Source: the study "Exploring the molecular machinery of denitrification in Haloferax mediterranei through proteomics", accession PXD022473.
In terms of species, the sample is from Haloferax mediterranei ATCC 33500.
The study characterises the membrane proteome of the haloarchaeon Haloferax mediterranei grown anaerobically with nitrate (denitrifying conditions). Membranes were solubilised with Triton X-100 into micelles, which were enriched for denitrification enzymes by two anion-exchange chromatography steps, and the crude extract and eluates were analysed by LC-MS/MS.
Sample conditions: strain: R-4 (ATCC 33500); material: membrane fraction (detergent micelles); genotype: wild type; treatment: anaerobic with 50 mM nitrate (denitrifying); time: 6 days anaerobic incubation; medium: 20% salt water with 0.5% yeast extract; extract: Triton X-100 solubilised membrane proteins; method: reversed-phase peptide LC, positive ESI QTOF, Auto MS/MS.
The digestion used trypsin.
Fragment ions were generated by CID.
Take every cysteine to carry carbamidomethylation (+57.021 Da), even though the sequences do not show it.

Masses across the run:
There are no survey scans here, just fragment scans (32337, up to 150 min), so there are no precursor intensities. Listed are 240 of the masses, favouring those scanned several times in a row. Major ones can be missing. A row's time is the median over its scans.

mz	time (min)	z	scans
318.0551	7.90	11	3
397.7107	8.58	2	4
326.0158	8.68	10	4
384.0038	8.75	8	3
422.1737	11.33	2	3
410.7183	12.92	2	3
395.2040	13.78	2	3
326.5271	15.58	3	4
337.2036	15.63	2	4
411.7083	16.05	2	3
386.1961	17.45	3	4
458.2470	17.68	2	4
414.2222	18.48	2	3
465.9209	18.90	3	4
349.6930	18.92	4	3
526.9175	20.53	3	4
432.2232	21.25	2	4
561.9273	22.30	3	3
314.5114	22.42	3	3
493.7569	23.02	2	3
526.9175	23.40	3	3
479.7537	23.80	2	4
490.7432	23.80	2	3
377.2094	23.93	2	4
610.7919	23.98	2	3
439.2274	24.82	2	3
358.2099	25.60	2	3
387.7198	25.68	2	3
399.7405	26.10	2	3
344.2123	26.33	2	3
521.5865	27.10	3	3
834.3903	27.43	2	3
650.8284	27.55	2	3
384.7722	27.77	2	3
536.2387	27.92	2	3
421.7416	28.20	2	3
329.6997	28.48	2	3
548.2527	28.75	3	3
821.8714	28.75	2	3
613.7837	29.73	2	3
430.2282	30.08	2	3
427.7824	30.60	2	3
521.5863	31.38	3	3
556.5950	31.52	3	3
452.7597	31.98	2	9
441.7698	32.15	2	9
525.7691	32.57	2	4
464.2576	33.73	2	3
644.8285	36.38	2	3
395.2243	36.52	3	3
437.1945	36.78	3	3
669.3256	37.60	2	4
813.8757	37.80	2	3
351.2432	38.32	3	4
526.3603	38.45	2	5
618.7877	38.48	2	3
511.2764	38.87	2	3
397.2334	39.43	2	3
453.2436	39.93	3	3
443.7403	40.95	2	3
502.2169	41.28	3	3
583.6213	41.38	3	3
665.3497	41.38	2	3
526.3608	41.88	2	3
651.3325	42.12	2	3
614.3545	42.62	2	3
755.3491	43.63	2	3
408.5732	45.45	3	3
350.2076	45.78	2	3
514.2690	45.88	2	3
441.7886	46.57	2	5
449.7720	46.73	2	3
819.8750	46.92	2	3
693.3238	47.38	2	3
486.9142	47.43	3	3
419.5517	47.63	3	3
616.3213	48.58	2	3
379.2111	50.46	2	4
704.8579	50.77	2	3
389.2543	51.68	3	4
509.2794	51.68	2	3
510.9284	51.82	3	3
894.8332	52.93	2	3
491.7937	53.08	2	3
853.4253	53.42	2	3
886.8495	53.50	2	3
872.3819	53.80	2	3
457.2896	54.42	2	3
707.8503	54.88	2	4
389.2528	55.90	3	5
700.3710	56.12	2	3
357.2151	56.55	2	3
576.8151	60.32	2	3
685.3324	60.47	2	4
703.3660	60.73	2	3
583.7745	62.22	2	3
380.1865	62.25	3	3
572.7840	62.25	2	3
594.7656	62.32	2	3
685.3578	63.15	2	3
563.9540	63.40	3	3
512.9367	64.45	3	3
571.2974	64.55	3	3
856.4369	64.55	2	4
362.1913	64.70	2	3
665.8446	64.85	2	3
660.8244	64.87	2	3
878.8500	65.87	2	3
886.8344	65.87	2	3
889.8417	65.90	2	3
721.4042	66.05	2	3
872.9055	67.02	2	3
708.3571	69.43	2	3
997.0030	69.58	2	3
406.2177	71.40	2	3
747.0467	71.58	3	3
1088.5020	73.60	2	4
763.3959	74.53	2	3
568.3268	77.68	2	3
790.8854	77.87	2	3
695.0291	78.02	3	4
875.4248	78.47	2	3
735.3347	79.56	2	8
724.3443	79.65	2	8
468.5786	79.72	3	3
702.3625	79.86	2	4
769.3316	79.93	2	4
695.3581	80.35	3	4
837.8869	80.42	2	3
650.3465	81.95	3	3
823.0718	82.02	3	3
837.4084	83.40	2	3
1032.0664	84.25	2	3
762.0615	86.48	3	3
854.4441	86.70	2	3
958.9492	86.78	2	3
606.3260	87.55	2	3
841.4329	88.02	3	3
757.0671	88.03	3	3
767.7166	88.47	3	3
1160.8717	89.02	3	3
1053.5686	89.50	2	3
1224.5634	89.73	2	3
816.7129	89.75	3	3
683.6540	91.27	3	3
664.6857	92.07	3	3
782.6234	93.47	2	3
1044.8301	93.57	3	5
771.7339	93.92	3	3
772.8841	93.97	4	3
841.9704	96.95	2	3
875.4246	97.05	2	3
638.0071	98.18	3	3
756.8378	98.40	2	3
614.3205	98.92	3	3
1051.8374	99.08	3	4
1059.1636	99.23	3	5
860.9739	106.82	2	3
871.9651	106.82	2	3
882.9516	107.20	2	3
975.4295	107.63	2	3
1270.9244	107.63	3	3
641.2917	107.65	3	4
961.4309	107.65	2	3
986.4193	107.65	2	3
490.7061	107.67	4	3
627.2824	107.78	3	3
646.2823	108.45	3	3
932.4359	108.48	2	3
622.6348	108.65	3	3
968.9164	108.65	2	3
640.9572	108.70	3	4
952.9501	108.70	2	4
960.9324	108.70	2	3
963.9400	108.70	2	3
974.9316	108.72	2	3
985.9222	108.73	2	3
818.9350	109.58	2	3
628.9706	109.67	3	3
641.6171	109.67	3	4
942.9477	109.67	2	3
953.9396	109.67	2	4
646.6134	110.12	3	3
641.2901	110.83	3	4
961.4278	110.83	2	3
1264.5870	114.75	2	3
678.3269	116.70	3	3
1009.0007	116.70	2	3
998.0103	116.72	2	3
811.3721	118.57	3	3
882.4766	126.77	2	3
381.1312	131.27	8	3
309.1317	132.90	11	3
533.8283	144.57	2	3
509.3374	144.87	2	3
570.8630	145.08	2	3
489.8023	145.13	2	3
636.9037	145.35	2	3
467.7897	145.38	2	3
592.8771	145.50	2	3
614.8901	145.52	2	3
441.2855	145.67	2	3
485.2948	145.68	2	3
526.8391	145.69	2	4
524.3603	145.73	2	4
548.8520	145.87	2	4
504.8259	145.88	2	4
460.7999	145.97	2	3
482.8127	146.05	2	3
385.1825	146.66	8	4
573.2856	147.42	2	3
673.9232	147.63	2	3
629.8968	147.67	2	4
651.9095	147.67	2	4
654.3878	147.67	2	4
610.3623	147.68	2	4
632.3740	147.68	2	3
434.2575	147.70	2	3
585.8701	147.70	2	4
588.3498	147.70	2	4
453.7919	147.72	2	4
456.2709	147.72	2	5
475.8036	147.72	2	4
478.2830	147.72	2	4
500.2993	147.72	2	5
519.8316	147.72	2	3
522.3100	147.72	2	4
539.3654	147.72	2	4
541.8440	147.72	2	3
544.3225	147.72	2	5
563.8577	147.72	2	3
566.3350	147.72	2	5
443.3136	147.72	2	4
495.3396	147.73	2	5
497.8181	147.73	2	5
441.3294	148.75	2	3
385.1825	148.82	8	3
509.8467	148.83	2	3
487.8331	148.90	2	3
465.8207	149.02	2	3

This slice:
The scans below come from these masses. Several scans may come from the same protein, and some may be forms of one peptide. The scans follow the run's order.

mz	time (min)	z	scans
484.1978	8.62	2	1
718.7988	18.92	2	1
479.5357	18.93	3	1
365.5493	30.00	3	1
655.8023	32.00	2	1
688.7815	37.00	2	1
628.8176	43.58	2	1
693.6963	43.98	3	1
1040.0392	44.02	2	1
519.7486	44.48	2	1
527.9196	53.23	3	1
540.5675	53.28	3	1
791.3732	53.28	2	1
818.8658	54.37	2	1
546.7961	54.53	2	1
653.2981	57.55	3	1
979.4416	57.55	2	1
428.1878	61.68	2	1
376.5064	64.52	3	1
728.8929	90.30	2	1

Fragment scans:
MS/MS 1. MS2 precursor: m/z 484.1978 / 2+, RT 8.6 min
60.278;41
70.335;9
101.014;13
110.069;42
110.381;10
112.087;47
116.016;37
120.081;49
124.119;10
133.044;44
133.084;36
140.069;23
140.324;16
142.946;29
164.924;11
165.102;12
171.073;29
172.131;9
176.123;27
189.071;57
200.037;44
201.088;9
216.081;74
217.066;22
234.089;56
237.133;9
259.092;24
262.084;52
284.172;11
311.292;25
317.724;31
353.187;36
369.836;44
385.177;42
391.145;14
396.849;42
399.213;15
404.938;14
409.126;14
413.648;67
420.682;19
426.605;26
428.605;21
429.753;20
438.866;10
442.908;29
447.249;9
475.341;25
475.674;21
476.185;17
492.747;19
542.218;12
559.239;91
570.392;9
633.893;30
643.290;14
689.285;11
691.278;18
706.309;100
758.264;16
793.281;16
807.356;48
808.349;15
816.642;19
Possible identities: {"CTFCSHR": 0.99}
Peak labels:
60.278;41 = ?
70.335;9 = ?
101.014;13 = ?
110.069;42 = immonium H
110.381;10 = ?
112.087;47 = immonium R-NH3
116.016;37 = ?
120.081;49 = immonium F
124.119;10 = ?
133.044;44 = a1
133.084;36 = ?
140.069;23 = ?
140.324;16 = ?
142.946;29 = ?
164.924;11 = ?
165.102;12 = ?
171.073;29 = ?
172.131;9 = ?
176.123;27 = ?
189.071;57 = ?
200.037;44 = ?
201.088;9 = ?
216.081;74 = ?
217.066;22 = ?
234.089;56 = a2
237.133;9 = ?
259.092;24 = ?
262.084;52 = b2
284.172;11 = ?
311.292;25 = ?
317.724;31 = ?
353.187;36 = ?
369.836;44 = ?
385.177;42 = ?
391.145;14 = b3-H2O
396.849;42 = ?
399.213;15 = y3
404.938;14 = ?
409.126;14 = ?
413.648;67 = ?
420.682;19 = ?
426.605;26 = ?
428.605;21 = ?
429.753;20 = ?
438.866;10 = ?
442.908;29 = ?
447.249;9 = ?
475.341;25 = ?
475.674;21 = ?
476.185;17 = ?
492.747;19 = ?
542.218;12 = y4-NH3
559.239;91 = y4
570.392;9 = ?
633.893;30 = ?
643.290;14 = ?
689.285;11 = y5-NH3
691.278;18 = ?
706.309;100 = y5
758.264;16 = ?
793.281;16 = b6
807.356;48 = y6
808.349;15 = ?
816.642;19 = ?

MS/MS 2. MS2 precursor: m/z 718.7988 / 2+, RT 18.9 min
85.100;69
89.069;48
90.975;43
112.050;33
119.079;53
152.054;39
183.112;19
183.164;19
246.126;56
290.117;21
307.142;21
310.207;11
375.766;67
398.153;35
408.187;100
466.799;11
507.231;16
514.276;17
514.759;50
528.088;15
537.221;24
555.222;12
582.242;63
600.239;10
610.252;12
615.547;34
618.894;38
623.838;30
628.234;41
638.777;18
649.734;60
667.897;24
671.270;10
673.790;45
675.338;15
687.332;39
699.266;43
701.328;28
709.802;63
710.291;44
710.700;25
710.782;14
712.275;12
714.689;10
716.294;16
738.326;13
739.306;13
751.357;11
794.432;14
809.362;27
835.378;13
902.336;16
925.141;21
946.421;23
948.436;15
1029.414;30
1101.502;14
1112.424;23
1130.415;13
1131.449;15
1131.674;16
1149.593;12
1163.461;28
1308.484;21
Possible identities: {"CIGCHACAVTCK": 0.99}
Peak labels:
85.100;69 = ?
89.069;48 = ?
90.975;43 = ?
112.050;33 = ?
119.079;53 = ?
152.054;39 = ?
183.112;19 = ?
183.164;19 = ?
246.126;56 = a2
290.117;21 = y2-NH3
307.142;21 = y2
310.207;11 = ?
375.766;67 = ?
398.153;35 = ?
408.187;100 = y3
466.799;11 = ?
507.231;16 = ?
514.276;17 = ?
514.759;50 = ?
528.088;15 = ?
537.221;24 = ?
555.222;12 = ?
582.242;63 = y10^2
600.239;10 = a5
610.252;12 = ?
615.547;34 = ?
618.894;38 = ?
623.838;30 = ?
628.234;41 = b5
638.777;18 = y11^2
649.734;60 = ?
667.897;24 = ?
671.270;10 = a6
673.790;45 = ?
675.338;15 = ?
687.332;39 = ?
699.266;43 = b6
701.328;28 = ?
709.802;63 = parent-H2O^2
710.291;44 = parent-NH3^2
710.700;25 = ?
710.782;14 = ?
712.275;12 = ?
714.689;10 = ?
716.294;16 = ?
738.326;13 = y6
739.306;13 = ?
751.357;11 = ?
794.432;14 = ?
809.362;27 = y7
835.378;13 = ?
902.336;16 = ?
925.141;21 = ?
946.421;23 = y8
948.436;15 = ?
1029.414;30 = b9
1101.502;14 = ?
1112.424;23 = b10-H2O
1130.415;13 = ?
1131.449;15 = ?
1131.674;16 = ?
1149.593;12 = ?
1163.461;28 = y10
1308.484;21 = ?

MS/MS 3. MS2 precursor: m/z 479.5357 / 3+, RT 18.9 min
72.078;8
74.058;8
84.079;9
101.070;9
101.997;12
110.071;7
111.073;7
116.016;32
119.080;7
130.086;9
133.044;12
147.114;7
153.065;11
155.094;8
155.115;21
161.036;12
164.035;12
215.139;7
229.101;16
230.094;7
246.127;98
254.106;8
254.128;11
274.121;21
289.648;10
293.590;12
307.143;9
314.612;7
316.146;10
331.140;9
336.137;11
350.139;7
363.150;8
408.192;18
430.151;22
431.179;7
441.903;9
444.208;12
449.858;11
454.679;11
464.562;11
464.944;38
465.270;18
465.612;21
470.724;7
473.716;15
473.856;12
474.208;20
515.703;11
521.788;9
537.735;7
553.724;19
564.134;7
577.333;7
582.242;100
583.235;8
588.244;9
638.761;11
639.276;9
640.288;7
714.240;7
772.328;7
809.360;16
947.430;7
Same neutral mass as scan 2, at another charge and at about the same time. Shared peaks include that scan's y2, y3, y7 and y10^2.
Possible identities: {"CIGCHACAVTCK": 0.99}
Peak labels:
72.078;8 = immonium V
74.058;8 = ?
84.079;9 = ?
101.070;9 = ?
101.997;12 = ?
110.071;7 = immonium H
111.073;7 = ?
116.016;32 = ?
119.080;7 = ?
130.086;9 = y1-NH3
133.044;12 = a1
147.114;7 = y1
153.065;11 = ?
155.094;8 = ?
155.115;21 = ?
161.036;12 = ?
164.035;12 = ?
215.139;7 = ?
229.101;16 = ?
230.094;7 = ?
246.127;98 = a2
254.106;8 = ?
254.128;11 = ?
274.121;21 = b2
289.648;10 = y5^2
293.590;12 = ?
307.143;9 = y2
314.612;7 = ?
316.146;10 = ?
331.140;9 = b3
336.137;11 = ?
350.139;7 = b6^2
363.150;8 = ?
408.192;18 = y3
430.151;22 = b7^2
431.179;7 = ?
441.903;9 = ?
444.208;12 = ?
449.858;11 = ?
454.679;11 = ?
464.562;11 = ?
464.944;38 = ?
465.270;18 = ?
465.612;21 = ?
470.724;7 = ?
473.716;15 = y8^2
473.856;12 = parent-NH3^3
474.208;20 = ?
515.703;11 = ?
521.788;9 = ?
537.735;7 = ?
553.724;19 = y9^2
564.134;7 = ?
577.333;7 = ?
582.242;100 = y10^2
583.235;8 = ?
588.244;9 = ?
638.761;11 = ?
639.276;9 = ?
640.288;7 = ?
714.240;7 = ?
772.328;7 = ?
809.360;16 = y7
947.430;7 = ?

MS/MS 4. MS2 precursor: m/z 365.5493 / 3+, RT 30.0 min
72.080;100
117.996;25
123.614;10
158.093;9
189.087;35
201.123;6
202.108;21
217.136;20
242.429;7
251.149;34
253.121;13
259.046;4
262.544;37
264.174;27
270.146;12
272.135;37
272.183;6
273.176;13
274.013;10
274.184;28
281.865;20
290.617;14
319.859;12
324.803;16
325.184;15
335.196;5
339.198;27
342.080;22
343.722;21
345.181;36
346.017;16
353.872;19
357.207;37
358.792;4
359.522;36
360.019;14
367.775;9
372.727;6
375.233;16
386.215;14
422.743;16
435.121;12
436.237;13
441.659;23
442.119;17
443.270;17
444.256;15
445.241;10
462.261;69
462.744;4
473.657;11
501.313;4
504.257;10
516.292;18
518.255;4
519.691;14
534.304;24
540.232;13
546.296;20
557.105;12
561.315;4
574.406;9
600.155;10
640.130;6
Possible identities: {"IHPSVVSTVR": 0.99}
Peak labels:
72.080;100 = immonium V
117.996;25 = ?
123.614;10 = ?
158.093;9 = y1-NH3
189.087;35 = ?
201.123;6 = ?
202.108;21 = ?
217.136;20 = ?
242.429;7 = ?
251.149;34 = b2
253.121;13 = ?
259.046;4 = ?
262.544;37 = ?
264.174;27 = ?
270.146;12 = ?
272.135;37 = ?
272.183;6 = ?
273.176;13 = ?
274.013;10 = ?
274.184;28 = y2
281.865;20 = ?
290.617;14 = ?
319.859;12 = ?
324.803;16 = ?
325.184;15 = ?
335.196;5 = ?
339.198;27 = ?
342.080;22 = ?
343.722;21 = ?
345.181;36 = ?
346.017;16 = ?
353.872;19 = ?
357.207;37 = ?
358.792;4 = ?
359.522;36 = ?
360.019;14 = ?
367.775;9 = ?
372.727;6 = ?
375.233;16 = y3
386.215;14 = ?
422.743;16 = y8^2
435.121;12 = ?
436.237;13 = ?
441.659;23 = ?
442.119;17 = ?
443.270;17 = ?
444.256;15 = y4-H2O
445.241;10 = y4-NH3
462.261;69 = y4
462.744;4 = ?
473.657;11 = ?
501.313;4 = ?
504.257;10 = ?
516.292;18 = b5-H2O
518.255;4 = ?
519.691;14 = ?
534.304;24 = b5
540.232;13 = ?
546.296;20 = ?
557.105;12 = ?
561.315;4 = ?
574.406;9 = ?
600.155;10 = ?
640.130;6 = ?

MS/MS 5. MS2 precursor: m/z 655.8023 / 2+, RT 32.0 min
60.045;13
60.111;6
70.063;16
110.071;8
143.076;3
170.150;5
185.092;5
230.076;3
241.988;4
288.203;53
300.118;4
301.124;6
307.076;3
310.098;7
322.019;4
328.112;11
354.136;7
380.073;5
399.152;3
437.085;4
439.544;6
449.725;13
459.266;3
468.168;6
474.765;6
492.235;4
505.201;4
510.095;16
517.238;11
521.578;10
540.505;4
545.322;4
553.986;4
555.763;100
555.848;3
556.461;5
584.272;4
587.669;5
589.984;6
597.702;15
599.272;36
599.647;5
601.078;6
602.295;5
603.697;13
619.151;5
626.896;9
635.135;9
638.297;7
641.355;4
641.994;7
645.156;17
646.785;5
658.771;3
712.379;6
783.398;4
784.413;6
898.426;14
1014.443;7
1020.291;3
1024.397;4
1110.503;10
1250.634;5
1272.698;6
Possible identities: {"[Acetyl]-ASPDDAATHDLR": 0.99}
Peak labels:
60.045;13 = immonium S
60.111;6 = ?
70.063;16 = immonium P
110.071;8 = immonium H
143.076;3 = ?
170.150;5 = ?
185.092;5 = int. SP
230.076;3 = ?
241.988;4 = ?
288.203;53 = y2
300.118;4 = int. SPD
301.124;6 = ?
307.076;3 = ?
310.098;7 = ?
322.019;4 = ?
328.112;11 = int. PDD
354.136;7 = int. THD
380.073;5 = ?
399.152;3 = ?
437.085;4 = ?
439.544;6 = ?
449.725;13 = y8^2
459.266;3 = ?
468.168;6 = ?
474.765;6 = ?
492.235;4 = ?
505.201;4 = ?
510.095;16 = ?
517.238;11 = ?
521.578;10 = ?
540.505;4 = ?
545.322;4 = ?
553.986;4 = ?
555.763;100 = y10^2
555.848;3 = ?
556.461;5 = ?
584.272;4 = ?
587.669;5 = ?
589.984;6 = ?
597.702;15 = ?
599.272;36 = y11^2
599.647;5 = ?
601.078;6 = ?
602.295;5 = ?
603.697;13 = ?
619.151;5 = ?
626.896;9 = ?
635.135;9 = ?
638.297;7 = ?
641.355;4 = ?
641.994;7 = ?
645.156;17 = ?
646.785;5 = parent-H2O^2
658.771;3 = ?
712.379;6 = y6
783.398;4 = y7
784.413;6 = ?
898.426;14 = y8
1014.443;7 = ?
1020.291;3 = ?
1024.397;4 = ?
1110.503;10 = y10
1250.634;5 = ?
1272.698;6 = ?

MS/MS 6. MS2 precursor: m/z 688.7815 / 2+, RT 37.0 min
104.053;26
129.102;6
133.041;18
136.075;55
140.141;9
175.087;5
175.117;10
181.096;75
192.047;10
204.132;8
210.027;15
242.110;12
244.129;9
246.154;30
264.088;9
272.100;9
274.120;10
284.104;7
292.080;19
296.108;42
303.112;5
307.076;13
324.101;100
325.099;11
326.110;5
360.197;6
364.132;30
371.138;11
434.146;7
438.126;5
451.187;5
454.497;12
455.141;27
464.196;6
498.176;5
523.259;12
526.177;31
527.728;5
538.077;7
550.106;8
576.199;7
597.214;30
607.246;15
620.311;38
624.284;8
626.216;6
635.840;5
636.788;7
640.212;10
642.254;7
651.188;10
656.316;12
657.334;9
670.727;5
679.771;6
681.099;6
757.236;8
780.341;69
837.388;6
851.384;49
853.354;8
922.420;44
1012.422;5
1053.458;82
Possible identities: {"YCMAACPYNAR": 0.99}
Peak labels:
104.053;26 = immonium M
129.102;6 = ?
133.041;18 = immonium C(cam)
136.075;55 = immonium Y
140.141;9 = ?
175.087;5 = ?
175.117;10 = y1
181.096;75 = ?
192.047;10 = ?
204.132;8 = ?
210.027;15 = ?
242.110;12 = ?
244.129;9 = ?
246.154;30 = y2
264.088;9 = ?
272.100;9 = ?
274.120;10 = int. MAA
284.104;7 = ?
292.080;19 = ?
296.108;42 = a2
303.112;5 = int. AAC
307.076;13 = ?
324.101;100 = b2
325.099;11 = ?
326.110;5 = ?
360.197;6 = y3
364.132;30 = ?
371.138;11 = ?
434.146;7 = ?
438.126;5 = ?
451.187;5 = ?
454.497;12 = ?
455.141;27 = b3
464.196;6 = ?
498.176;5 = ?
523.259;12 = y4
526.177;31 = b4
527.728;5 = ?
538.077;7 = ?
550.106;8 = ?
576.199;7 = ?
597.214;30 = b5
607.246;15 = y10^2
620.311;38 = y5
624.284;8 = ?
626.216;6 = ?
635.840;5 = ?
636.788;7 = ?
640.212;10 = ?
642.254;7 = ?
651.188;10 = ?
656.316;12 = ?
657.334;9 = ?
670.727;5 = ?
679.771;6 = parent-H2O^2
681.099;6 = ?
757.236;8 = b6
780.341;69 = y6
837.388;6 = ?
851.384;49 = y7
853.354;8 = ?
922.420;44 = y8
1012.422;5 = ?
1053.458;82 = y9

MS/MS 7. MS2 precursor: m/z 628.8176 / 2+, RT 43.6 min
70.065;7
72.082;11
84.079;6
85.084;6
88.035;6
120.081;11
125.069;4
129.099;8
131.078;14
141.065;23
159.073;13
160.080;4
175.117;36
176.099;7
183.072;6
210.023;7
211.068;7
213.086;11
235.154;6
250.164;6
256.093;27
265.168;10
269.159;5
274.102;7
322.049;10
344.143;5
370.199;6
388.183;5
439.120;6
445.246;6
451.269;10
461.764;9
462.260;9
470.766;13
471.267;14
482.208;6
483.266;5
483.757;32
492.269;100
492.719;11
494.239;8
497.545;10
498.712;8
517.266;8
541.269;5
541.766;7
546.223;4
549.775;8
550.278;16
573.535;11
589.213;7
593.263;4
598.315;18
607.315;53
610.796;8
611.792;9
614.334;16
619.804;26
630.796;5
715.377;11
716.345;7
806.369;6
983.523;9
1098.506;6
Possible identities: {"GTDPK[Carbamyl]TYYIR": 0.85}
Peak labels:
70.065;7 = immonium P
72.082;11 = ?
84.079;6 = ?
85.084;6 = ?
88.035;6 = ?
120.081;11 = ?
125.069;4 = ?
129.099;8 = ?
131.078;14 = ?
141.065;23 = b2-H2O
159.073;13 = ?
160.080;4 = ?
175.117;36 = y1
176.099;7 = ?
183.072;6 = ?
210.023;7 = ?
211.068;7 = ?
213.086;11 = int. DP
235.154;6 = ?
250.164;6 = ?
256.093;27 = b3-H2O
265.168;10 = ?
269.159;5 = int. PK[Carbamyl]
274.102;7 = b3
322.049;10 = ?
344.143;5 = ?
370.199;6 = ?
388.183;5 = ?
439.120;6 = ?
445.246;6 = ?
451.269;10 = y3
461.764;9 = ?
462.260;9 = ?
470.766;13 = ?
471.267;14 = ?
482.208;6 = ?
483.266;5 = y7-H2O^2
483.757;32 = y7-NH3^2
492.269;100 = y7^2
492.719;11 = ?
494.239;8 = ?
497.545;10 = ?
498.712;8 = ?
517.266;8 = ?
541.269;5 = y8-NH3^2
541.766;7 = b9^2
546.223;4 = ?
549.775;8 = y8^2
550.278;16 = ?
573.535;11 = ?
589.213;7 = ?
593.263;4 = ?
598.315;18 = ?
607.315;53 = ?
610.796;8 = ?
611.792;9 = ?
614.334;16 = y4
619.804;26 = parent-H2O^2
630.796;5 = ?
715.377;11 = y5
716.345;7 = ?
806.369;6 = b7
983.523;9 = y7
1098.506;6 = ?

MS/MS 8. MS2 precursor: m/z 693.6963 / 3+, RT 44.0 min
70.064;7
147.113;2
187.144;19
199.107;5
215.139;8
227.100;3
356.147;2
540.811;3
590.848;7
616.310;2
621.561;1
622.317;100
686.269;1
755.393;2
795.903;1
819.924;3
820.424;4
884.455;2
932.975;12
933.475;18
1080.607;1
Possible identities: {"TIPEEGTGDVPARPQGVVEK": 0.90}
Peak labels:
70.064;7 = immonium P
147.113;2 = y1
187.144;19 = a2
199.107;5 = ?
215.139;8 = b2
227.100;3 = ?
356.147;2 = int. PEE
540.811;3 = y10^2
590.848;7 = ?
616.310;2 = ?
621.561;1 = ?
622.317;100 = y18^3
686.269;1 = ?
755.393;2 = y15^2
795.903;1 = ?
819.924;3 = y16^2
820.424;4 = y16^2 13C
884.455;2 = y17^2
932.975;12 = y18^2
933.475;18 = y18^2 13C
1080.607;1 = y10

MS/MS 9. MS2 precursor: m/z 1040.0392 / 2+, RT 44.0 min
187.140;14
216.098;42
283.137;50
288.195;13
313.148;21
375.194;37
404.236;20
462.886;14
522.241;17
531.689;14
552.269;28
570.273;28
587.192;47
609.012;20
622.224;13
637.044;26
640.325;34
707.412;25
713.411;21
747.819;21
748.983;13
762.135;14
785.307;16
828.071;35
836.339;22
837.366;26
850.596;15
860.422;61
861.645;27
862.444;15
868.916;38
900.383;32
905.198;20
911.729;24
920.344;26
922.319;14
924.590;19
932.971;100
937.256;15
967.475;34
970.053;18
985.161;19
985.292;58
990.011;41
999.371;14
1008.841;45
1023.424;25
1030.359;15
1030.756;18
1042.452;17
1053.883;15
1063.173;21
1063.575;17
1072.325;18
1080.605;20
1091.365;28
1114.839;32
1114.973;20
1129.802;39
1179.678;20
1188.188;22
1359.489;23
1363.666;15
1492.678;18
Possible identities: {"TIPEEGTGDVPARPQGVVEK": 0.60}
Peak labels:
187.140;14 = a2
216.098;42 = ?
283.137;50 = ?
288.195;13 = ?
313.148;21 = ?
375.194;37 = ?
404.236;20 = ?
462.886;14 = ?
522.241;17 = ?
531.689;14 = ?
552.269;28 = b5-H2O
570.273;28 = b5
587.192;47 = ?
609.012;20 = ?
622.224;13 = ?
637.044;26 = ?
640.325;34 = ?
707.412;25 = ?
713.411;21 = ?
747.819;21 = ?
748.983;13 = ?
762.135;14 = ?
785.307;16 = ?
828.071;35 = ?
836.339;22 = ?
837.366;26 = ?
850.596;15 = ?
860.422;61 = ?
861.645;27 = ?
862.444;15 = ?
868.916;38 = ?
900.383;32 = b9
905.198;20 = ?
911.729;24 = ?
920.344;26 = ?
922.319;14 = ?
924.590;19 = ?
932.971;100 = y18^2
937.256;15 = ?
967.475;34 = ?
970.053;18 = ?
985.161;19 = ?
985.292;58 = ?
990.011;41 = ?
999.371;14 = ?
1008.841;45 = ?
1023.424;25 = ?
1030.359;15 = ?
1030.756;18 = ?
1042.452;17 = ?
1053.883;15 = ?
1063.173;21 = ?
1063.575;17 = y10-NH3
1072.325;18 = ?
1080.605;20 = y10
1091.365;28 = ?
1114.839;32 = ?
1114.973;20 = ?
1129.802;39 = ?
1179.678;20 = y11
1188.188;22 = ?
1359.489;23 = ?
1363.666;15 = ?
1492.678;18 = ?

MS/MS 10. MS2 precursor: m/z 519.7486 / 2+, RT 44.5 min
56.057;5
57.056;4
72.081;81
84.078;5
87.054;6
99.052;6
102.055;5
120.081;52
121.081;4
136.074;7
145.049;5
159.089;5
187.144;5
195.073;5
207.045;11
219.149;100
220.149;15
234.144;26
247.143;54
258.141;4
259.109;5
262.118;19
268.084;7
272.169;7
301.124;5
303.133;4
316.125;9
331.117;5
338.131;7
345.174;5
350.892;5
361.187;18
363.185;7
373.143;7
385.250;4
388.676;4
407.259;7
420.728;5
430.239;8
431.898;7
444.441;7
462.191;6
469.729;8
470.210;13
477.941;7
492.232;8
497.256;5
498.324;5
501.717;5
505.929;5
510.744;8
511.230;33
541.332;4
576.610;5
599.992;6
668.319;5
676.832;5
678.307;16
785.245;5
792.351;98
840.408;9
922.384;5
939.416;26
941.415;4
Possible identities: {"VFNWEESK": 0.99}
Peak labels:
56.057;5 = ?
57.056;4 = ?
72.081;81 = immonium V
84.078;5 = ?
87.054;6 = immonium N
99.052;6 = ?
102.055;5 = immonium E
120.081;52 = immonium F
121.081;4 = ?
136.074;7 = ?
145.049;5 = ?
159.089;5 = immonium W
187.144;5 = ?
195.073;5 = ?
207.045;11 = ?
219.149;100 = a2
220.149;15 = ?
234.144;26 = y2
247.143;54 = b2
258.141;4 = ?
259.109;5 = ?
262.118;19 = int. FN
268.084;7 = ?
272.169;7 = ?
301.124;5 = ?
303.133;4 = ?
316.125;9 = int. WE
331.117;5 = ?
338.131;7 = ?
345.174;5 = y3-H2O
350.892;5 = ?
361.187;18 = b3
363.185;7 = y3
373.143;7 = ?
385.250;4 = ?
388.676;4 = ?
407.259;7 = ?
420.728;5 = ?
430.239;8 = ?
431.898;7 = ?
444.441;7 = ?
462.191;6 = ?
469.729;8 = ?
470.210;13 = y7^2
477.941;7 = ?
492.232;8 = y4
497.256;5 = ?
498.324;5 = ?
501.717;5 = ?
505.929;5 = ?
510.744;8 = parent-H2O^2
511.230;33 = parent-NH3^2
541.332;4 = ?
576.610;5 = ?
599.992;6 = ?
668.319;5 = ?
676.832;5 = ?
678.307;16 = y5
785.245;5 = ?
792.351;98 = y6
840.408;9 = ?
922.384;5 = y7-NH3
939.416;26 = y7
941.415;4 = ?

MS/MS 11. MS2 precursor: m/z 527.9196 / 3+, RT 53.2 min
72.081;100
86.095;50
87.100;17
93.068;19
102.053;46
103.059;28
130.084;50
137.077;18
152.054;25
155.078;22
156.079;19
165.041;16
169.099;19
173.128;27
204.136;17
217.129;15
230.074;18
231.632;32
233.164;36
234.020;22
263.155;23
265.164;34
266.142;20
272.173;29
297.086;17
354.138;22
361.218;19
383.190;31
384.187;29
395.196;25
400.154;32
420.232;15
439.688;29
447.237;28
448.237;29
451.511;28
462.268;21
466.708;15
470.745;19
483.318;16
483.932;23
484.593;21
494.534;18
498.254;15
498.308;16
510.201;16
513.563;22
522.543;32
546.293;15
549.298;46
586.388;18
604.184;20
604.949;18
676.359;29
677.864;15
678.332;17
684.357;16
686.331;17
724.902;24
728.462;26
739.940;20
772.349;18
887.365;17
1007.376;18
Possible identities: {"IFGDLDNEESTVSR": 0.90}
Peak labels:
72.081;100 = immonium V
86.095;50 = immonium L/I
87.100;17 = ?
93.068;19 = ?
102.053;46 = ?
103.059;28 = ?
130.084;50 = ?
137.077;18 = ?
152.054;25 = ?
155.078;22 = ?
156.079;19 = ?
165.041;16 = ?
169.099;19 = ?
173.128;27 = ?
204.136;17 = ?
217.129;15 = ?
230.074;18 = ?
231.632;32 = ?
233.164;36 = a2
234.020;22 = ?
263.155;23 = ?
265.164;34 = ?
266.142;20 = ?
272.173;29 = ?
297.086;17 = ?
354.138;22 = ?
361.218;19 = y3
383.190;31 = ?
384.187;29 = ?
395.196;25 = y7-H2O^2
400.154;32 = ?
420.232;15 = ?
439.688;29 = ?
447.237;28 = ?
448.237;29 = ?
451.511;28 = ?
462.268;21 = y4
466.708;15 = ?
470.745;19 = ?
483.318;16 = ?
483.932;23 = ?
484.593;21 = ?
494.534;18 = ?
498.254;15 = ?
498.308;16 = ?
510.201;16 = ?
513.563;22 = ?
522.543;32 = ?
546.293;15 = b5
549.298;46 = y5
586.388;18 = ?
604.184;20 = ?
604.949;18 = ?
676.359;29 = ?
677.864;15 = ?
678.332;17 = y6
684.357;16 = ?
686.331;17 = ?
724.902;24 = ?
728.462;26 = ?
739.940;20 = ?
772.349;18 = ?
887.365;17 = b8-NH3
1007.376;18 = ?

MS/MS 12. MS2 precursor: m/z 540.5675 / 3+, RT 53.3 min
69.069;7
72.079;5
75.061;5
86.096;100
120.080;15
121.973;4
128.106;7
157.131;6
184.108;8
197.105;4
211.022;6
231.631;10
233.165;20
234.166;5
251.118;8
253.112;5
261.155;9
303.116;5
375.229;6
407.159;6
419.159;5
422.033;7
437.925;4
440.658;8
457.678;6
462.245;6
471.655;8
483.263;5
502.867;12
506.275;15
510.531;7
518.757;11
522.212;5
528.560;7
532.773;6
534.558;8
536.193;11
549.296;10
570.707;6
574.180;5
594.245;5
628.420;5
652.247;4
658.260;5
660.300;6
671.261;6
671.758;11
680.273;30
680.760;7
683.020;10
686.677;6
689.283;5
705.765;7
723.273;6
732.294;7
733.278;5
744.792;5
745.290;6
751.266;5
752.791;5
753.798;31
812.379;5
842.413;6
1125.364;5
Possible identities: unidentified

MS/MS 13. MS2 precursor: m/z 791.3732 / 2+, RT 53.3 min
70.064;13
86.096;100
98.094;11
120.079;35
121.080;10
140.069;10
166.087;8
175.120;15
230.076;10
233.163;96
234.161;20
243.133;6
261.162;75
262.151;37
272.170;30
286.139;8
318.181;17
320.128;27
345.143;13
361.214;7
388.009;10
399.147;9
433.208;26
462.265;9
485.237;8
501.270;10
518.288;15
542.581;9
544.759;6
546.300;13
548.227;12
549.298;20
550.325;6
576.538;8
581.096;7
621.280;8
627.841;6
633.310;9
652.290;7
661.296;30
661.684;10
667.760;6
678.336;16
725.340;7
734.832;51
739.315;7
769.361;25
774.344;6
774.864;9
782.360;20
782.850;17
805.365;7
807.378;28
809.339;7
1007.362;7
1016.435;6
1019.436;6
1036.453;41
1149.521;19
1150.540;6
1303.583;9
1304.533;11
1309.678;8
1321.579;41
Same neutral mass as scan 11, in a different charge state and at about the same time. Recurring here: that scan's b5, y3, y4, y5 and y6.
Possible identities: {"IFGDLDNEESTVSR": 0.99}
Peak labels:
70.064;13 = ?
86.096;100 = immonium L/I
98.094;11 = ?
120.079;35 = immonium F
121.080;10 = ?
140.069;10 = ?
166.087;8 = ?
175.120;15 = y1
230.076;10 = int. DN
233.163;96 = a2
234.161;20 = ?
243.133;6 = ?
261.162;75 = b2
262.151;37 = y2
272.170;30 = ?
286.139;8 = int. GDL
318.181;17 = b3
320.128;27 = ?
345.143;13 = ?
361.214;7 = y3
388.009;10 = ?
399.147;9 = ?
433.208;26 = b4
462.265;9 = y4
485.237;8 = ?
501.270;10 = ?
518.288;15 = ?
542.581;9 = ?
544.759;6 = ?
546.300;13 = b5
548.227;12 = ?
549.298;20 = y5
550.325;6 = ?
576.538;8 = ?
581.096;7 = ?
621.280;8 = ?
627.841;6 = ?
633.310;9 = ?
652.290;7 = y12-H2O^2
661.296;30 = y12^2
661.684;10 = ?
667.760;6 = ?
678.336;16 = y6
725.340;7 = ?
734.832;51 = y13^2
739.315;7 = ?
769.361;25 = ?
774.344;6 = ?
774.864;9 = ?
782.360;20 = parent-H2O^2
782.850;17 = parent-NH3^2
805.365;7 = ?
807.378;28 = y7
809.339;7 = ?
1007.362;7 = ?
1016.435;6 = b9-NH3
1019.436;6 = y9-NH3
1036.453;41 = y9
1149.521;19 = y10
1150.540;6 = ?
1303.583;9 = b12-NH3
1304.533;11 = ?
1309.678;8 = ?
1321.579;41 = y12

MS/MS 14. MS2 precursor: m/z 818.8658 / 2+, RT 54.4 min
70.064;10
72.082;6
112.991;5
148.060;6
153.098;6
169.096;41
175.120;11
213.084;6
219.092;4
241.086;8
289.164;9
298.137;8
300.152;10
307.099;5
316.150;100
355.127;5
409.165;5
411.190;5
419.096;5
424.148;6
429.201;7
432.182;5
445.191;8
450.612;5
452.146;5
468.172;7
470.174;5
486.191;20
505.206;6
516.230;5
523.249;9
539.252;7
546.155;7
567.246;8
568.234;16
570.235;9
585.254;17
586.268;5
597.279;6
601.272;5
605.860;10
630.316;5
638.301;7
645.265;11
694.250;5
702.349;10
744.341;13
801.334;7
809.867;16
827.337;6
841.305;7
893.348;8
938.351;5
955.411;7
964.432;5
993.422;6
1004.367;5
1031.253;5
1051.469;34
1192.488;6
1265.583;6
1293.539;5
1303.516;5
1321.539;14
Possible identities: {"QENNVPMGQ[Deamidated]YWNR": 0.75, "QENNVPMGQYWNR selected as M+1": 0.15}
Peak labels (first sequence):
70.064;10 = immonium P
72.082;6 = immonium V
112.991;5 = ?
148.060;6 = ?
153.098;6 = ?
169.096;41 = ?
175.120;11 = y1
213.084;6 = ?
219.092;4 = ?
241.086;8 = b2-NH3
289.164;9 = y2
298.137;8 = ?
300.152;10 = ?
307.099;5 = ?
316.150;100 = ?
355.127;5 = b3-NH3
409.165;5 = ?
411.190;5 = ?
419.096;5 = ?
424.148;6 = ?
429.201;7 = ?
432.182;5 = ?
445.191;8 = ?
450.612;5 = ?
452.146;5 = ?
468.172;7 = ?
470.174;5 = ?
486.191;20 = b4
505.206;6 = ?
516.230;5 = ?
523.249;9 = ?
539.252;7 = ?
546.155;7 = ?
567.246;8 = b5-H2O
568.234;16 = b5-NH3
570.235;9 = ?
585.254;17 = b5
586.268;5 = ?
597.279;6 = ?
601.272;5 = ?
605.860;10 = ?
630.316;5 = ?
638.301;7 = y4
645.265;11 = ?
694.250;5 = ?
702.349;10 = ?
744.341;13 = ?
801.334;7 = ?
809.867;16 = parent-H2O^2
827.337;6 = ?
841.305;7 = ?
893.348;8 = ?
938.351;5 = ?
955.411;7 = y7
964.432;5 = ?
993.422;6 = ?
1004.367;5 = ?
1031.253;5 = ?
1051.469;34 = ?
1192.488;6 = ?
1265.583;6 = y10
1293.539;5 = ?
1303.516;5 = ?
1321.539;14 = ?

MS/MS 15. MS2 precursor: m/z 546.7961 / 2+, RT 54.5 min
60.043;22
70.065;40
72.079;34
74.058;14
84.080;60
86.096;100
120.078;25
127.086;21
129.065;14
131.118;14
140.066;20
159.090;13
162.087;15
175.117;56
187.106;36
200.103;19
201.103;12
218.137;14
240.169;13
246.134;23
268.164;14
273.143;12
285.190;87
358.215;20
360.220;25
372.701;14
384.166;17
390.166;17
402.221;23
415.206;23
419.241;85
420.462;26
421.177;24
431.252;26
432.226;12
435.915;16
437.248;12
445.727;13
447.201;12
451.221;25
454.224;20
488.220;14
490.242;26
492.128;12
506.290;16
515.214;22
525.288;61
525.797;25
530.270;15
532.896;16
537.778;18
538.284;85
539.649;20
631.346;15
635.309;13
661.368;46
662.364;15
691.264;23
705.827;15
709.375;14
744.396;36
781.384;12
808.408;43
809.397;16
Possible identities: no confident match

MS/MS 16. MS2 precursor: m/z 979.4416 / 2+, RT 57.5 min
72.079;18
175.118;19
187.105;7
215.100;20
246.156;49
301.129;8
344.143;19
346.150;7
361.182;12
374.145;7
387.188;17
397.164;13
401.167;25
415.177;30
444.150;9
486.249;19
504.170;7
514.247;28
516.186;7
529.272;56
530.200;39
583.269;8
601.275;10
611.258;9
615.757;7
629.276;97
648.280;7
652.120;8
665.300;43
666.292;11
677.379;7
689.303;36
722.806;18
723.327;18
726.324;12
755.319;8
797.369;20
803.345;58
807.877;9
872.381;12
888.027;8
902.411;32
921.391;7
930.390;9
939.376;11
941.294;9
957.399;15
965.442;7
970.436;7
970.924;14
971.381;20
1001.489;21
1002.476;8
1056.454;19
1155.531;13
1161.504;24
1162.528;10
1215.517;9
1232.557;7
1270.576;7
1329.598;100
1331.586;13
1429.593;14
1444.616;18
Possible identities: {"VDEGLDPACVVNCPADAR": 0.99}
Peak labels:
72.079;18 = immonium V
175.118;19 = y1
187.105;7 = a2
215.100;20 = b2
246.156;49 = y2
301.129;8 = ?
344.143;19 = b3
346.150;7 = ?
361.182;12 = y3
374.145;7 = int. VNC
387.188;17 = ?
397.164;13 = ?
401.167;25 = b4
415.177;30 = int. DEGL
444.150;9 = int. DPAC
486.249;19 = ?
504.170;7 = ?
514.247;28 = b5
516.186;7 = ?
529.272;56 = y5
530.200;39 = ?
583.269;8 = ?
601.275;10 = ?
611.258;9 = b6-H2O
615.757;7 = ?
629.276;97 = b6
648.280;7 = ?
652.120;8 = ?
665.300;43 = y12^2
666.292;11 = ?
677.379;7 = ?
689.303;36 = y6
722.806;18 = y13^2
723.327;18 = ?
726.324;12 = b7
755.319;8 = ?
797.369;20 = b8
803.345;58 = y7
807.877;9 = y15^2
872.381;12 = y16^2
888.027;8 = ?
902.411;32 = y8
921.391;7 = y17-NH3^2
930.390;9 = ?
939.376;11 = b9-H2O
941.294;9 = ?
957.399;15 = b9
965.442;7 = ?
970.436;7 = parent-H2O^2
970.924;14 = parent-NH3^2
971.381;20 = ?
1001.489;21 = y9
1002.476;8 = ?
1056.454;19 = b10
1155.531;13 = b11
1161.504;24 = y10
1162.528;10 = ?
1215.517;9 = y11-NH3
1232.557;7 = y11
1270.576;7 = ?
1329.598;100 = y12
1331.586;13 = ?
1429.593;14 = b13
1444.616;18 = y13

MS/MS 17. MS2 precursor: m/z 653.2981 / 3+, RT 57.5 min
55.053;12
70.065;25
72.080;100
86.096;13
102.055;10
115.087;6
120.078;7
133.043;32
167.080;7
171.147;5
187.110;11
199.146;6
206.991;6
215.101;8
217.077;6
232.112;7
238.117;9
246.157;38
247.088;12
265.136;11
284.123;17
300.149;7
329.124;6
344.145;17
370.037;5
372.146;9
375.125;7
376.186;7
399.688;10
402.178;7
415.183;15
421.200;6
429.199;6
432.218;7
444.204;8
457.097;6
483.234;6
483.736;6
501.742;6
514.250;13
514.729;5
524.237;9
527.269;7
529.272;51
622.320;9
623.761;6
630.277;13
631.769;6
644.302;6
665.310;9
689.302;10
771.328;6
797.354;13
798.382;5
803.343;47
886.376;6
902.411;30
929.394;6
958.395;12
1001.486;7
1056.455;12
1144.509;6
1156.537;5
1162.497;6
The same neutral mass as scan 16, at another charge and at about the same time. Recurring here: that scan's b10, y2, y5, y6, y7, y8, y9 and y12^2.
Possible identities: {"VDEGLDPACVVNCPADAR": 0.99}
Peak labels:
55.053;12 = ?
70.065;25 = immonium P
72.080;100 = immonium V
86.096;13 = immonium L/I
102.055;10 = immonium E
115.087;6 = ?
120.078;7 = ?
133.043;32 = immonium C(cam)
167.080;7 = ?
171.147;5 = int. VV-CO
187.110;11 = a2
199.146;6 = int. VV
206.991;6 = ?
215.101;8 = b2
217.077;6 = ?
232.112;7 = ?
238.117;9 = ?
246.157;38 = y2
247.088;12 = ?
265.136;11 = y5^2
284.123;17 = int. DPA
300.149;7 = ?
329.124;6 = int. PAC
344.145;17 = b3
370.037;5 = ?
372.146;9 = ?
375.125;7 = ?
376.186;7 = ?
399.688;10 = ?
402.178;7 = y7^2
415.183;15 = int. DEGL
421.200;6 = ?
429.199;6 = ?
432.218;7 = y4
444.204;8 = ?
457.097;6 = ?
483.234;6 = ?
483.736;6 = ?
501.742;6 = ?
514.250;13 = b5
514.729;5 = ?
524.237;9 = ?
527.269;7 = ?
529.272;51 = y5
622.320;9 = ?
623.761;6 = ?
630.277;13 = ?
631.769;6 = ?
644.302;6 = ?
665.310;9 = y12^2
689.302;10 = y6
771.328;6 = ?
797.354;13 = b8
798.382;5 = ?
803.343;47 = y7
886.376;6 = ?
902.411;30 = y8
929.394;6 = ?
958.395;12 = ?
1001.486;7 = y9
1056.455;12 = b10
1144.509;6 = y10-NH3
1156.537;5 = ?
1162.497;6 = ?

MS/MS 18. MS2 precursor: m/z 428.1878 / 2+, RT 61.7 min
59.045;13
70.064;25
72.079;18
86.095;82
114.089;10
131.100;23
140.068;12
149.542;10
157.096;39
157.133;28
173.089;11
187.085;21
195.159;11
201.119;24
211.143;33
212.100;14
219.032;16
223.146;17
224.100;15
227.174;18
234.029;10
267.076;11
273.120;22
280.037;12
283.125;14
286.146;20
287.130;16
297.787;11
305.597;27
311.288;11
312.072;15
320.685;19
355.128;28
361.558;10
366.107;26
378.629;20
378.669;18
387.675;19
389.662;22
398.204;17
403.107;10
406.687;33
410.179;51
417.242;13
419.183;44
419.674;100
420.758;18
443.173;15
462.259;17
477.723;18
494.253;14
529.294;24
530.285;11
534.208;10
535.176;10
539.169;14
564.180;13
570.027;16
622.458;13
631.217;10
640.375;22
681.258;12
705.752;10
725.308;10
Possible identities: none found

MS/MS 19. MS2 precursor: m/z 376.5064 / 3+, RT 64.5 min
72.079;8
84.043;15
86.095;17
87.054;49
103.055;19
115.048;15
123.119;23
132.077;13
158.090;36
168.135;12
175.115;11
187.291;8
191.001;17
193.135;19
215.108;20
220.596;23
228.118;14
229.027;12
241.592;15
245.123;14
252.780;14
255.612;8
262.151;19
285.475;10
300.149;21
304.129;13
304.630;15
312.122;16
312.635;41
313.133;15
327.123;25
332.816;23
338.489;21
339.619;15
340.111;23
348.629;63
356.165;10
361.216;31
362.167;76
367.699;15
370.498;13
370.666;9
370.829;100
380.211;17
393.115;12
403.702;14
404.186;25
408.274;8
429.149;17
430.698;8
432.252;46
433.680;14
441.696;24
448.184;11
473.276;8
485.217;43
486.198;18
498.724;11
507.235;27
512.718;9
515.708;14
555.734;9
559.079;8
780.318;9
Possible identities: unassigned

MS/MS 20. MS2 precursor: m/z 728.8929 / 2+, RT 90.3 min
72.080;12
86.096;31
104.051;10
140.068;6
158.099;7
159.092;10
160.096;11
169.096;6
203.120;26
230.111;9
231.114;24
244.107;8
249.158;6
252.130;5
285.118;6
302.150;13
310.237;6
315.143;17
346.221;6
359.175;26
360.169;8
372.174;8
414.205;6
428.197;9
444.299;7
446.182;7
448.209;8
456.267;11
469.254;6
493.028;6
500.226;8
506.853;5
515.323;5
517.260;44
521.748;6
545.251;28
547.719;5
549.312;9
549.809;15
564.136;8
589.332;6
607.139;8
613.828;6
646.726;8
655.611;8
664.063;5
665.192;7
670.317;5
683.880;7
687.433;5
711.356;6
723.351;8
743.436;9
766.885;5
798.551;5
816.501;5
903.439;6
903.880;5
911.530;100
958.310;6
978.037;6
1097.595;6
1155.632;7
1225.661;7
Possible identities: {"MVAGWPADLAVIGR selected as M+1": 0.99}
Peak labels:
72.080;12 = immonium V
86.096;31 = immonium L/I
104.051;10 = immonium M
140.068;6 = ?
158.099;7 = ?
159.092;10 = immonium W
160.096;11 = ?
169.096;6 = int. PA
203.120;26 = a2
230.111;9 = ?
231.114;24 = b2
244.107;8 = int. GW
249.158;6 = ?
252.130;5 = ?
285.118;6 = ?
302.150;13 = b3
310.237;6 = ?
315.143;17 = int. AGW
346.221;6 = ?
359.175;26 = b4
360.169;8 = ?
372.174;8 = ?
414.205;6 = ?
428.197;9 = ?
444.299;7 = y4
446.182;7 = ?
448.209;8 = ?
456.267;11 = y9^2
469.254;6 = ?
493.028;6 = ?
500.226;8 = ?
506.853;5 = ?
515.323;5 = y5
517.260;44 = a5
521.748;6 = ?
545.251;28 = b5
547.719;5 = ?
549.312;9 = y10^2
549.809;15 = y10^2 13C
564.136;8 = ?
589.332;6 = ?
607.139;8 = ?
613.828;6 = ?
646.726;8 = ?
655.611;8 = ?
664.063;5 = ?
665.192;7 = ?
670.317;5 = ?
683.880;7 = ?
687.433;5 = ?
711.356;6 = ?
723.351;8 = ?
743.436;9 = y7
766.885;5 = ?
798.551;5 = ?
816.501;5 = ?
903.439;6 = ?
903.880;5 = ?
911.530;100 = y9
958.310;6 = ?
978.037;6 = ?
1097.595;6 = y10
1155.632;7 = ?
1225.661;7 = y12

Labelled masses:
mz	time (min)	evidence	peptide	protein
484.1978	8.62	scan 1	CTFCSHR	hmoA
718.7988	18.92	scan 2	CIGCHACAVTCK	hmoA
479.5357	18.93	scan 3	CIGCHACAVTCK	hmoA
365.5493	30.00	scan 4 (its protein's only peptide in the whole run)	IHPSVVSTVR	trkG (rests on one peptide)
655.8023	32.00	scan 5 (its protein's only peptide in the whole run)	[Acetyl]-ASPDDAATHDLR	DUF8049 domain-containing protein (I3R5B9) (rests on one peptide)
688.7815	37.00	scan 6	YCMAACPYNAR	hmoA
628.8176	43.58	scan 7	GTDPK[Carbamyl]TYYIR	hmoA
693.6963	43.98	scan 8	TIPEEGTGDVPARPQGVVEK	hmoA
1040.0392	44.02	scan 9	TIPEEGTGDVPARPQGVVEK (uncertain)	hmoA, if the peptide is right
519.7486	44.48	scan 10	VFNWEESK	hmoA
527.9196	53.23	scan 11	IFGDLDNEESTVSR	hmoA
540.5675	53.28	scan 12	unknown	-
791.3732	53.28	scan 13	IFGDLDNEESTVSR	hmoA
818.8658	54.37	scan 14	QENNVPMGQ[Deamidated]YWNR (uncertain)	hmoA
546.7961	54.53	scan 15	unknown	-
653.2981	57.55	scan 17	VDEGLDPACVVNCPADAR	hmoA
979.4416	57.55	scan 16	VDEGLDPACVVNCPADAR	hmoA
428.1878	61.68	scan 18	unknown	-
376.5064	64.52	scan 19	unknown	-
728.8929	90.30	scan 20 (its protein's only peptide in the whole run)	MVAGWPADLAVIGR selected as M+1	trkG (rests on one peptide)

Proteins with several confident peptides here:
- Scans 1, 2, 3, 6, 7, 8, 10, 11, 13, 14, 16 and 17: 9 peptides of 4Fe-4S dicluster domain-containing protein (hmoA, I3R6N9). These scans cover residues 13-37, 108-185 and 200-209 of its 273 residues. Scan 9 may belong here too.
- Scans 4 and 20: 2 peptides of Potassium transporter Trk (trkG, I3R3G2). These scans cover residues 7-20 and 205-214 of its 553 residues.